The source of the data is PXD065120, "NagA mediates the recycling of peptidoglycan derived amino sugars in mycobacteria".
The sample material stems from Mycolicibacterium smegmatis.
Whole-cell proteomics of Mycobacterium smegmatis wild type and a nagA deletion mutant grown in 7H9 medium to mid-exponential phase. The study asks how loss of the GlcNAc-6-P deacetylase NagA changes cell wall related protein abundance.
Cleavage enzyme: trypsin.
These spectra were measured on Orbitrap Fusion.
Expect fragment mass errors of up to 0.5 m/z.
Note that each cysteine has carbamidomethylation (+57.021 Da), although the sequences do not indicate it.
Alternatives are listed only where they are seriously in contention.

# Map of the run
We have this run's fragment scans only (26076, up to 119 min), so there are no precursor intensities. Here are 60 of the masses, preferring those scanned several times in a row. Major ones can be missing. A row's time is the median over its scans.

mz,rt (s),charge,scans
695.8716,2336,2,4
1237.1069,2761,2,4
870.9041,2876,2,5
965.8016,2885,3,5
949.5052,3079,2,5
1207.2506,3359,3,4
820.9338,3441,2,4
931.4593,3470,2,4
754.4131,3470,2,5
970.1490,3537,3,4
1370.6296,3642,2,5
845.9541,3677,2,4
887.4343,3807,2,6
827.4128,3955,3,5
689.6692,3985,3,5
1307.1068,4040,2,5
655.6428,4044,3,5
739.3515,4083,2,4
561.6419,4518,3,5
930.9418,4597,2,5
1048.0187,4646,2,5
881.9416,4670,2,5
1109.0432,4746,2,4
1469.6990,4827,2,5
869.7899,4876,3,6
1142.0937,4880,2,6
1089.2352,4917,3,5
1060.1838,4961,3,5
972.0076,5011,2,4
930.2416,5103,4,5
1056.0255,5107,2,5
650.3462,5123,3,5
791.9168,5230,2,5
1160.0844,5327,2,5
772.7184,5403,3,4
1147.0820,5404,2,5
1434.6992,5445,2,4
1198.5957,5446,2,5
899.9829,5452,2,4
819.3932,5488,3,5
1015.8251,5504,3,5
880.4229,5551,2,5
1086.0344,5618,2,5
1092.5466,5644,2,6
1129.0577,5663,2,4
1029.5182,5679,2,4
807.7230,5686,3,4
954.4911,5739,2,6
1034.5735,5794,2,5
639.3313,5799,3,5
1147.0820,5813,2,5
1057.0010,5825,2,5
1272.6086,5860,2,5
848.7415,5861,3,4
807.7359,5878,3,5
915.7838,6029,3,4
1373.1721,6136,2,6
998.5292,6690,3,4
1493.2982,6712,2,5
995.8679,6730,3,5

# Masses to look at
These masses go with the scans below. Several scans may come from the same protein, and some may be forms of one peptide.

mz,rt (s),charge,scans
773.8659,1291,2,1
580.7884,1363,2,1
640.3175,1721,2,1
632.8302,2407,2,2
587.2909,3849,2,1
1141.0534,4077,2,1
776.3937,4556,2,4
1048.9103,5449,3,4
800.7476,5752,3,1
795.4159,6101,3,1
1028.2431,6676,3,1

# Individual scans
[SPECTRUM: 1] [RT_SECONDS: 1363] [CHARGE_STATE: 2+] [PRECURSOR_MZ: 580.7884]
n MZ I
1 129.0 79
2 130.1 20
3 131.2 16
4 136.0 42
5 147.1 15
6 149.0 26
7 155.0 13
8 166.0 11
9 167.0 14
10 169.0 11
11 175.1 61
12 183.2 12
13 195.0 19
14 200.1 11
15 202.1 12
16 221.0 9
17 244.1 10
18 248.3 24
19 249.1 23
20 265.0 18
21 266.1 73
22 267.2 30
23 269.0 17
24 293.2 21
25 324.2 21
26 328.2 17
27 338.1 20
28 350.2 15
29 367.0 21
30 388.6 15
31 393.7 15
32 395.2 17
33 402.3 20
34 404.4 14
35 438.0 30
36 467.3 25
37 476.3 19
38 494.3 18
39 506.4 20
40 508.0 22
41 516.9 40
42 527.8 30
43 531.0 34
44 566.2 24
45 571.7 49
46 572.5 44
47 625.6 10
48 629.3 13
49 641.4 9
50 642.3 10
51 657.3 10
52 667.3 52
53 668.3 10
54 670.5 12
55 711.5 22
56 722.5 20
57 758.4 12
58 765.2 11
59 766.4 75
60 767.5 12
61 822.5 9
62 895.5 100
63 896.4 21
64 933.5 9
Peak assignments:
* 895.5 = y7
* 129.0 = b2
* 766.4 = y6
* 266.1 = b3
* 175.1 = y1
* 667.3 = y5
* 571.7 = precursor-H2O++
* 136.0 = imm(Y)
* 516.9 = y8++
* 467.3 = y3
* 566.2 = y4
* 896.4 = y7 M+1
* 476.3 = b5-H2O
* 494.3 = b5
* 395.2 = b4
* 767.5 = y6 M+1
* 668.3 = y5 M+1
First choice: AGHEVTVYER
How sure: secure, 99%
Protein: Glutamate synthase, NADH/nadph, small subunit (MSMEG_3226, A0QXA2)

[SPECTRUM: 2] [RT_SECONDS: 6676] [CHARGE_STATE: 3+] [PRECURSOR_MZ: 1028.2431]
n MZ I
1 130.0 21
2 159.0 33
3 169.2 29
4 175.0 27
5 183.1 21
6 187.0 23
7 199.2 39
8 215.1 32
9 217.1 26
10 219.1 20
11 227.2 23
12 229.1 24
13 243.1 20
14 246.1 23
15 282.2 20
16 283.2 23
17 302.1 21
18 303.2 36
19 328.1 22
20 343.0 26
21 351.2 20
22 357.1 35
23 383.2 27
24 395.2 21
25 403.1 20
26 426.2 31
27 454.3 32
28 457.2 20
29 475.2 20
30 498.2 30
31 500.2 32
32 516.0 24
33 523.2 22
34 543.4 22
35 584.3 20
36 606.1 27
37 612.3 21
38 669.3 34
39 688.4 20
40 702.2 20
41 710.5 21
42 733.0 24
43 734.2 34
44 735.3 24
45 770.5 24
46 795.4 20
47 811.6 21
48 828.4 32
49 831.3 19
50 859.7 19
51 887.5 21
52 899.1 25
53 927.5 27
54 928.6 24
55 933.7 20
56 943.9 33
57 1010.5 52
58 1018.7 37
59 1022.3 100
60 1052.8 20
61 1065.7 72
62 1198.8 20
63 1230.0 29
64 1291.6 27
Peak assignments:
* 1022.3 = precursor-H2O+++
* 1065.7 = y11
* 303.2 = y3
* 669.3 = y7
* 1230.0 = y23++
* 175.0 = y1
* 1291.6 = y13
* 383.2 = y4-NH3
* 395.2 = b4-NH3
* 887.5 = b16-H2O++
* 1198.8 = b22-H2O++
First choice: QPADLVEEVLRLEGLEIIPSVLPTAPAGR
How sure: probable, 90%
Protein: Phenylalanine--tRNA ligase beta subunit (pheT, I7G3K9)

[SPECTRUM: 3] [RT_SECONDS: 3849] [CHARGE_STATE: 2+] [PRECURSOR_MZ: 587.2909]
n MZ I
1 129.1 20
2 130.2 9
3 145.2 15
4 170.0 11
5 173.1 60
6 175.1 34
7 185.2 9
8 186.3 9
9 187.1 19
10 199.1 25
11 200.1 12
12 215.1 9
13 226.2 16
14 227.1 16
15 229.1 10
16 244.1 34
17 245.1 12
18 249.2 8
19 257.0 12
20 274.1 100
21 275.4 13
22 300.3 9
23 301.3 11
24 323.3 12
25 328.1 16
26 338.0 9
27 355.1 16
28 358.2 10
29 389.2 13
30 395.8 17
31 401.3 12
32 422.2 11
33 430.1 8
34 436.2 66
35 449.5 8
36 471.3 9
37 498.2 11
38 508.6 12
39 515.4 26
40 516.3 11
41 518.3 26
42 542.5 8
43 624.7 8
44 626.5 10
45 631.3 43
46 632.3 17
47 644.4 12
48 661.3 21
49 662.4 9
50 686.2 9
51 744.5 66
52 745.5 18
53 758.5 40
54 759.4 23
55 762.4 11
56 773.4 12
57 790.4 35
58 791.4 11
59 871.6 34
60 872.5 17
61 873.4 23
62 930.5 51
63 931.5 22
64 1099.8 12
Peak assignments:
* 274.1 = y2
* 744.5 = y6
* 173.1 = b2
* 930.5 = y8
* 631.3 = y5
* 244.1 = b3
* 175.1 = y1
* 518.3 = y4
* 873.4 = y7
* 931.5 = y8 M+1
* 745.5 = y6 M+1
* 632.3 = y5 M+1
* 389.2 = y3
* 430.1 = b5
First choice: DGAGELLEDVR
How sure: secure, 99%
Protein: Phenylalanine--tRNA ligase beta subunit (pheT, I7G3K9)

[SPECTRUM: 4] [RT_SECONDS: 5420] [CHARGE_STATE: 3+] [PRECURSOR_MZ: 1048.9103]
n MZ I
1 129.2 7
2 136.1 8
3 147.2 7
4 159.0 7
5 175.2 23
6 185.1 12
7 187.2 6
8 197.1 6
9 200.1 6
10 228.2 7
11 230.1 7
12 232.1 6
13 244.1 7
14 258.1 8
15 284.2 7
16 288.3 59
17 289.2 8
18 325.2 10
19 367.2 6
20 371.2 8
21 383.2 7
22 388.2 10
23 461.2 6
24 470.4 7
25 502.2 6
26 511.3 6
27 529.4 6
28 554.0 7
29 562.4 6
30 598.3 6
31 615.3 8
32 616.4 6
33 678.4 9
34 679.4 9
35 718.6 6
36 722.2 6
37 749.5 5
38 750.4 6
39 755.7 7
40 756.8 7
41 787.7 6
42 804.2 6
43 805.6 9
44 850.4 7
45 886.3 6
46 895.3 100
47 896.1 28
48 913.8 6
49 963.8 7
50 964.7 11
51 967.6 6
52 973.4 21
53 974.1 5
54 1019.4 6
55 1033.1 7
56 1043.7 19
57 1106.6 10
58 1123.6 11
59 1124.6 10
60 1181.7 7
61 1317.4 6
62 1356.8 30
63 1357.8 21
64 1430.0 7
Peak assignments:
* 895.3 = y16++
* 288.3 = y2
* 1356.8 = b13
* 175.2 = y1
* 1357.8 = b13 M+1
* 1043.7 = y19-H2O++
* 1123.6 = y9
* 1106.6 = y9-NH3
* 805.6 = b16++
* 371.2 = b3 or b7++
* 129.2 = a1
* 159.0 = imm(W)
* 562.4 = y9++
* 718.6 = b14-H2O++
First choice: RLTQIGATVTEADPGVLTVVPPSWRPDLR
How sure: probable, 90%
Protein: Phenylalanine--tRNA ligase beta subunit (pheT, I7G3K9)

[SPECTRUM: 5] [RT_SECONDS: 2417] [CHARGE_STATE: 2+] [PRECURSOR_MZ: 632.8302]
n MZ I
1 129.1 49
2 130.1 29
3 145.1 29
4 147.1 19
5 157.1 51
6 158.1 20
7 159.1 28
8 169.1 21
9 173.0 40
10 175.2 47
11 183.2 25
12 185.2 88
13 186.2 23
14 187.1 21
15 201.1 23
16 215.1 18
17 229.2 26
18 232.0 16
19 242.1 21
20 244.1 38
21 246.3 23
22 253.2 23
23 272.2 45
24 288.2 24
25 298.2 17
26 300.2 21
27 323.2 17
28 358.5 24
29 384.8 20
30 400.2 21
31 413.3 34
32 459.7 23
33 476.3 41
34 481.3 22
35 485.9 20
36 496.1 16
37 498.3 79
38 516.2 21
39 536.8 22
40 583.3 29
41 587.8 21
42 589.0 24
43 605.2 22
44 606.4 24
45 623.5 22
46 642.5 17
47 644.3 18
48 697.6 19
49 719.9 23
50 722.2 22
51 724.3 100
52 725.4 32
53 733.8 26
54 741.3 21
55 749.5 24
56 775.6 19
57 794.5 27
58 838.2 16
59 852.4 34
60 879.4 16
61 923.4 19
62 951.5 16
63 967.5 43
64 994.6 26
Peak assignments:
* 724.3 = y6
* 185.2 = b2
* 498.3 = y4
* 157.1 = a2 or y1-H2O
* 175.2 = y1
* 967.5 = y8
* 852.4 = y7
* 413.3 = b4
* 725.4 = y6 M+1
* 749.5 = b7-H2O
* 481.3 = y4-NH3
* 298.2 = b3
First choice: LALDQPEPPER
How sure: secure, 99%
Protein: Acyl-CoA thioesterase (MSMEI_3723, I7G3N4)

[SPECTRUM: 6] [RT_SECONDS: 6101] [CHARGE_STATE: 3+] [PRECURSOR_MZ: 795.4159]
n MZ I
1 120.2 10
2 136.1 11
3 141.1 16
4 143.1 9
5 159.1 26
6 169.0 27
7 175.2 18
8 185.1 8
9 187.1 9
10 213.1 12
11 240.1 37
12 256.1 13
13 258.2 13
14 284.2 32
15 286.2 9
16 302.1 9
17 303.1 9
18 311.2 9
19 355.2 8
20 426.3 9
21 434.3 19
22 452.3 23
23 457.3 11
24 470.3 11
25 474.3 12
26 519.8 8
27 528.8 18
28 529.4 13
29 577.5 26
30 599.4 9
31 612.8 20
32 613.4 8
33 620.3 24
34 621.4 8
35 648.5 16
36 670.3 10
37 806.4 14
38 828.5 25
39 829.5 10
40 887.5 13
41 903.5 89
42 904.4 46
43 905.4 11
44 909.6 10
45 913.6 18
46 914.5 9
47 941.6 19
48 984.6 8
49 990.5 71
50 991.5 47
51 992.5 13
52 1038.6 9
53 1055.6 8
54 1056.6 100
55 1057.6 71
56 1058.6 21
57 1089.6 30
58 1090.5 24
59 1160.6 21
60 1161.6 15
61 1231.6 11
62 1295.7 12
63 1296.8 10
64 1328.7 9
Peak assignments:
* 1056.6 = b10
* 903.5 = y6
* 990.5 = y7
* 1057.6 = b10 M+1
* 991.5 = y7 M+1
* 904.4 = y6 M+1
* 1089.6 = y8
* 577.5 = b11++
* 159.1 = imm(W)
* 828.5 = b8
* 1090.5 = y8 M+1
* 620.3 = y4
* 452.3 = y6++
* 1160.6 = y9
* 612.8 = b12++
* 434.3 = y3
* 941.6 = b9
* 528.8 = b10++
* 913.6 = a9
* 175.2 = y1
* 648.5 = b13++
* 1161.6 = y9 M+1
* 806.4 = y5
* 474.3 = b4
* 1295.7 = b13
* 457.3 = b4-NH3
* 1231.6 = y10
* 120.2 = imm(F)
* 670.3 = b6
* 1296.8 = b13 M+1
* 829.5 = b8 M+1
* 303.1 = y2
* 286.2 = y2-NH3 or b5++
* 187.1 = b2-H2O
* 1038.6 = b10-H2O
* 1328.7 = y11
* 621.4 = y4 M+1
* 519.8 = b10-H2O++
First choice: FGLRPVTGIDPAAVSPWWMQR
How sure: secure, 99%
Protein: Phenylalanine--tRNA ligase beta subunit (pheT, I7G3K9)

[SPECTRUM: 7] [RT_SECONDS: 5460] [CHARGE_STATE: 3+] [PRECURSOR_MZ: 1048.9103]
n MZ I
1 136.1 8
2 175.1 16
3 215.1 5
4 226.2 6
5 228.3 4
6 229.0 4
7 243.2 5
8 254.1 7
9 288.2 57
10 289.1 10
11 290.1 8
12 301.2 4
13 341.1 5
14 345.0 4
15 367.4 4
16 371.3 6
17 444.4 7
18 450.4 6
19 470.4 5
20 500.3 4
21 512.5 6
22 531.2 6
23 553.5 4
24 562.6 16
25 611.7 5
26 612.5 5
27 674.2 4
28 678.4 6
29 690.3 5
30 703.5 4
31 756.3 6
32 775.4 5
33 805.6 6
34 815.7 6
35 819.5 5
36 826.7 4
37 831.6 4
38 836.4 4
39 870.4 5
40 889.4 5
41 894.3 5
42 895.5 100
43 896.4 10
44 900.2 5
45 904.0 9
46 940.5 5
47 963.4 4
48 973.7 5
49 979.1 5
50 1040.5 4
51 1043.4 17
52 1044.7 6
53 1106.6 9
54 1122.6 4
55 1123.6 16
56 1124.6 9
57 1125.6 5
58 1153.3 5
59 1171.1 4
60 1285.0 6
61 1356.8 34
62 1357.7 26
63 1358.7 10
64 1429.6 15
The same precursor as scan 4. The peaks in common include scan 4's b13, b16++, y1, y2, y9, y9++ and y16++.
Peak assignments:
* 895.5 = y16++
* 288.2 = y2
* 1356.8 = b13
* 1357.7 = b13 M+1
* 562.6 = y9++
* 175.1 = y1
* 1123.6 = y9
* 1429.6 = b27++ or y27-H2O++
* 1124.6 = y9 M+1
* 1106.6 = y9-NH3
* 136.1 = b2++
* 371.3 = b3
* 805.6 = b16++
* 979.1 = y18-H2O++
* 940.5 = b9
* 500.3 = y4
First choice: RLTQIGATVTEADPGVLTVVPPSWRPDLR
How sure: probable, 90%
Protein: Phenylalanine--tRNA ligase beta subunit (pheT, I7G3K9)

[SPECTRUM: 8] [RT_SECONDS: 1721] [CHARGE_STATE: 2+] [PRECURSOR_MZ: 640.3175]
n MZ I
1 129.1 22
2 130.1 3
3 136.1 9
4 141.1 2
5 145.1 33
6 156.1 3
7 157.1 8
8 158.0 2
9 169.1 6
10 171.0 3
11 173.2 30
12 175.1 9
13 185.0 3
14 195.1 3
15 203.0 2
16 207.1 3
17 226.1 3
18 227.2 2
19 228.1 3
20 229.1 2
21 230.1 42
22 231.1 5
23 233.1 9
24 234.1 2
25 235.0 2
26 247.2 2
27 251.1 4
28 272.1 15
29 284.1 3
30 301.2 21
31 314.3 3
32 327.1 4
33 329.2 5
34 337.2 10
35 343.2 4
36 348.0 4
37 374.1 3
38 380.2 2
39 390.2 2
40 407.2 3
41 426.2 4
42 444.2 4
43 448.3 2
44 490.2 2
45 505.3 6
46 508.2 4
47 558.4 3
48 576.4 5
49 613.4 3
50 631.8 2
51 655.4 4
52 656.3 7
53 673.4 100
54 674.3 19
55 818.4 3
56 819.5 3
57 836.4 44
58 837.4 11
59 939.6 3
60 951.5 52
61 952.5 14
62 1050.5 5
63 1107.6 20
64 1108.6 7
Peak assignments:
* 673.4 = y7
* 951.5 = y9
* 836.4 = y8
* 230.1 = b3
* 145.1 = a2
* 173.2 = b2
* 301.2 = a4
* 1107.6 = y11
* 674.3 = y7 M+1
* 952.5 = y9 M+1
* 837.4 = y8 M+1
* 337.2 = y7++
* 136.1 = imm(Y)
* 175.1 = y1
* 157.1 = y1-H2O
* 656.3 = y7-NH3
* 1108.6 = y11 M+1
* 505.3 = y5
* 329.2 = b4
* 576.4 = y6
* 1050.5 = y10
* 444.2 = b5
* 426.2 = b5-H2O
* 655.4 = y7-H2O
* 818.4 = y8-H2O
* 558.4 = y6-H2O
* 228.1 = y2-H2O
* 448.3 = y4
First choice: TAGVDYPAGTTAR
How sure: secure, 99%
Protein: Phenylalanine--tRNA ligase beta subunit (pheT, I7G3K9)

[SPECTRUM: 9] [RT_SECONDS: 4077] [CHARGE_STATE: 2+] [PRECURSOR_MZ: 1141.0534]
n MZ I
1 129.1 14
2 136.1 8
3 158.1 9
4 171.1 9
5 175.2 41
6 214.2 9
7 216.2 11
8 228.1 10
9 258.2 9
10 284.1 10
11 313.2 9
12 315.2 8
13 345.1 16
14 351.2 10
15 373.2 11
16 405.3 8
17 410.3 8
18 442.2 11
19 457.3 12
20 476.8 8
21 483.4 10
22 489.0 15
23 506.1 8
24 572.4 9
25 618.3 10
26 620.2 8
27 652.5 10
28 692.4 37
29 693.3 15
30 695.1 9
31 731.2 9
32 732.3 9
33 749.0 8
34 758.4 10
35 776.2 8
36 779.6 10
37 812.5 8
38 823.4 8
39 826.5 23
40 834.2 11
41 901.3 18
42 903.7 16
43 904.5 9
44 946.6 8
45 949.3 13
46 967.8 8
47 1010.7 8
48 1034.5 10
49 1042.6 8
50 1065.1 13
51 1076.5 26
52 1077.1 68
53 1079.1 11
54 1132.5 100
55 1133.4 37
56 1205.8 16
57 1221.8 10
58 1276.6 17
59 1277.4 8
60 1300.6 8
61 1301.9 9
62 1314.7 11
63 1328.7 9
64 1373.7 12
Peak assignments:
* 1132.5 = precursor-H2O++
* 175.2 = y1
* 692.4 = y6
* 1076.5 = y21++
* 1276.6 = y12
* 345.1 = y3
* 693.3 = y6 M+1
* 949.3 = y9
* 457.3 = y4-NH3
* 1314.7 = b13-H2O
* 158.1 = y1-NH3
* 1277.4 = y12 M+1
* 620.2 = b6-H2O
First choice: EPAGPWGPGRPTEAADAFEAVR
How sure: probable, 90%
Protein: Phenylalanine--tRNA ligase beta subunit (pheT, I7G3K9)

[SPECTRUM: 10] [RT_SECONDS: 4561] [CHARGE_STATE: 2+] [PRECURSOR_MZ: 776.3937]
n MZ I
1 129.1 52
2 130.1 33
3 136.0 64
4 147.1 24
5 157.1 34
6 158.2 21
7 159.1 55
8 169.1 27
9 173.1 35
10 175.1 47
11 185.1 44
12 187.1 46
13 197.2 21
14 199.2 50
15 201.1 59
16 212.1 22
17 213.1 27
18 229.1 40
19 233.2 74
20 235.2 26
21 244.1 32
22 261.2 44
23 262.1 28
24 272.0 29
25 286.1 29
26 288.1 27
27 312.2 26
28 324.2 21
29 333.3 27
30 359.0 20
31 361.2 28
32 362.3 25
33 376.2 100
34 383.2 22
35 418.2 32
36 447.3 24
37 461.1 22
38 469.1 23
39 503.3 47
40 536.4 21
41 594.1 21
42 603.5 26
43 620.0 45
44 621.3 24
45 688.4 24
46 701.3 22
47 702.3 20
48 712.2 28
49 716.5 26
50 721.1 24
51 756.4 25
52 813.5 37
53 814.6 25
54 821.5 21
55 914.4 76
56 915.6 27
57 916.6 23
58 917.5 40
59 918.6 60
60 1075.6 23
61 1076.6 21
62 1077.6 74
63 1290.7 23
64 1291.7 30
Peak assignments:
* 376.2 = b3
* 914.4 = y9
* 233.2 = a2
* 1077.6 = y10
* 136.0 = imm(Y)
* 175.1 = y1
* 261.2 = b2
* 813.5 = y8
* 157.1 = y1-H2O
* 418.2 = y4
* 1291.7 = y12
* 361.2 = y3
* 915.6 = y9 M+1
* 756.4 = y7
* 814.6 = y8 M+1
* 447.3 = a4
* 621.3 = b5-NH3
First choice: LFDVYTGPQIGEGR
How sure: secure, 99%
Protein: Phenylalanine--tRNA ligase beta subunit (pheT, I7G3K9)

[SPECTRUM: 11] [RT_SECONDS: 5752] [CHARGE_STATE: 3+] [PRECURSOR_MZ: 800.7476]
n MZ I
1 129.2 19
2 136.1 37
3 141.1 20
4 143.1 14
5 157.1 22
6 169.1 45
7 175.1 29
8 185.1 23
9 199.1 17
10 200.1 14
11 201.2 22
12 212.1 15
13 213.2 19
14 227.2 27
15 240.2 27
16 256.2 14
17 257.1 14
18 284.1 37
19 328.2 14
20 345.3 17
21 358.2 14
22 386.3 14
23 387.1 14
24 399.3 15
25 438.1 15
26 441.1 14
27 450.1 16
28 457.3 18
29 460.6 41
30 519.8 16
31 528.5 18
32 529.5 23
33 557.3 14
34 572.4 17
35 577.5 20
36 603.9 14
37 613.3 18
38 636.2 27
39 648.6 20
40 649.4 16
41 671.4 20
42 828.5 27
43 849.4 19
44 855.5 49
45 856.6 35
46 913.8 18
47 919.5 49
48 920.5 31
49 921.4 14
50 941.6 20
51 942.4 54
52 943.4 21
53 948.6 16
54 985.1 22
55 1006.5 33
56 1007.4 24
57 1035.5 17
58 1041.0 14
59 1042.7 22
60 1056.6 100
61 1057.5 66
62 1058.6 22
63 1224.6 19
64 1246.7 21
Against scan 6, this peptide measures about 16.00 Da heavier. The peaks in common include that scan's b8, b9, b10, b11++, b13++ and y1. Shifted by that mass: scan 6's y4 to 636.2, y6 to 919.5, y7 to 1006.5.
Peak assignments:
* 1056.6 = b10
* 1057.5 = b10 M+1
* 919.5 = y6
* 1006.5 = y7
* 920.5 = y6 M+1
* 175.1 = y1
* 636.2 = y4
* 828.5 = b8
* 1007.4 = y7 M+1
* 157.1 = y1-H2O
* 577.5 = b11++
* 648.6 = b13++
* 941.6 = b9
* 1224.6 = b12
* 613.3 = b12++
* 519.8 = b10-H2O++
* 386.3 = b7++
* 603.9 = b12-H2O++
First choice: FGLRPVTGIDPAAVSPWWM(ox)QR
How sure: secure, 99%
Protein: Phenylalanine--tRNA ligase beta subunit (pheT, I7G3K9)

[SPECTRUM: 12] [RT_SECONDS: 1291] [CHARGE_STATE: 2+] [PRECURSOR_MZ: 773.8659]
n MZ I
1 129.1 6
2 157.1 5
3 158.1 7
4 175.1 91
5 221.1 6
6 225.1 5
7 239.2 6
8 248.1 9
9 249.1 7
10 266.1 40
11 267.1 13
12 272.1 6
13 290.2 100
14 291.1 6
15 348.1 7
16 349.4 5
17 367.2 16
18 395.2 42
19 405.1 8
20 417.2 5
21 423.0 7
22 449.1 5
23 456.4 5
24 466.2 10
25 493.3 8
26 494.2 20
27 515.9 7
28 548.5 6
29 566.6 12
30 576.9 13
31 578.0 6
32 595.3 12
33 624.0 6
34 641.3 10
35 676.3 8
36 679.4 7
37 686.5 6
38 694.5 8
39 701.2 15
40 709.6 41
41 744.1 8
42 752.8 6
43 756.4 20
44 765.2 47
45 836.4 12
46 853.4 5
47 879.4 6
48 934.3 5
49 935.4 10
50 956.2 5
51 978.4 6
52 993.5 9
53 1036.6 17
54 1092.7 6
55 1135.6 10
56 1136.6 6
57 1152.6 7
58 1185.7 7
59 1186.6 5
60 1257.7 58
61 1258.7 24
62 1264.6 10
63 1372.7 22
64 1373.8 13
Compared with scan 1, the neutral mass is about 386.15 Da heavier. Recurring here: scan 1's b2, b3, b4, b5 and y1. Shifted by that mass, divided by the ion's charge: scan 1's y3 to 853.4 (y6 here), y6 to 1152.6 (y9 here), y8++ to 709.6 (y11++ here).
Peak assignments:
* 290.2 = y2
* 175.1 = y1
* 1257.7 = b11
* 765.2 = precursor-H2O++
* 395.2 = b4
* 709.6 = y11++
* 266.1 = b3
* 1258.7 = b11 M+1
* 1372.7 = b12
* 494.2 = b5
* 367.2 = a4
* 576.9 = y9++
* 1373.8 = b12 M+1
* 595.3 = b6
* 836.4 = y6-NH3
* 1135.6 = y9-NH3
* 1264.6 = y10-NH3
* 466.2 = a5
* 641.3 = y10++
* 935.4 = y7-NH3
* 248.1 = b3-H2O
* 676.3 = b7-H2O
* 405.1 = y3
* 1152.6 = y9
* 158.1 = y1-NH3
* 129.1 = b2
* 1136.6 = y9-NH3 M+1
* 272.1 = y2-H2O
* 157.1 = y1-H2O
* 853.4 = y6
First choice: AGHEVTVYERDDR
How sure: secure, 99%
Protein: Glutamate synthase, NADH/nadph, small subunit (MSMEG_3226, A0QXA2)

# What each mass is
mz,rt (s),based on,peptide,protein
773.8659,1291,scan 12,AGHEVTVYERDDR,"Glutamate synthase, NADH/nadph, small subunit (A0QXA2)"
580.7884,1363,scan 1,AGHEVTVYER,"Glutamate synthase, NADH/nadph, small subunit (A0QXA2)"
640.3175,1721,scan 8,TAGVDYPAGTTAR,pheT
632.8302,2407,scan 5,LALDQPEPPER,Acyl-CoA thioesterase (I7G3N4)
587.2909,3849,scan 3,DGAGELLEDVR,pheT
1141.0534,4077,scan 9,EPAGPWGPGRPTEAADAFEAVR,pheT
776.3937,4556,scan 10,LFDVYTGPQIGEGR,pheT
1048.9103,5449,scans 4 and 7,RLTQIGATVTEADPGVLTVVPPSWRPDLR,pheT
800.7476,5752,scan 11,FGLRPVTGIDPAAVSPWWM(ox)QR,pheT
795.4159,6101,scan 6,FGLRPVTGIDPAAVSPWWMQR,pheT
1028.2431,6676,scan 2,QPADLVEEVLRLEGLEIIPSVLPTAPAGR,pheT

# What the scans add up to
- Scans 1 and 12: 2 peptides of Glutamate synthase, NADH/nadph, small subunit (MSMEG_3226, A0QXA2). These scans cover residues 176-188 of its 500 residues.
- Scans 2, 3, 4, 6, 7, 8, 9, 10 and 11: 7 peptides of Phenylalanine--tRNA ligase beta subunit (pheT, I7G3K9). These scans cover residues 227-247, 429-499, 640-661 and 766-790 of its 832 residues.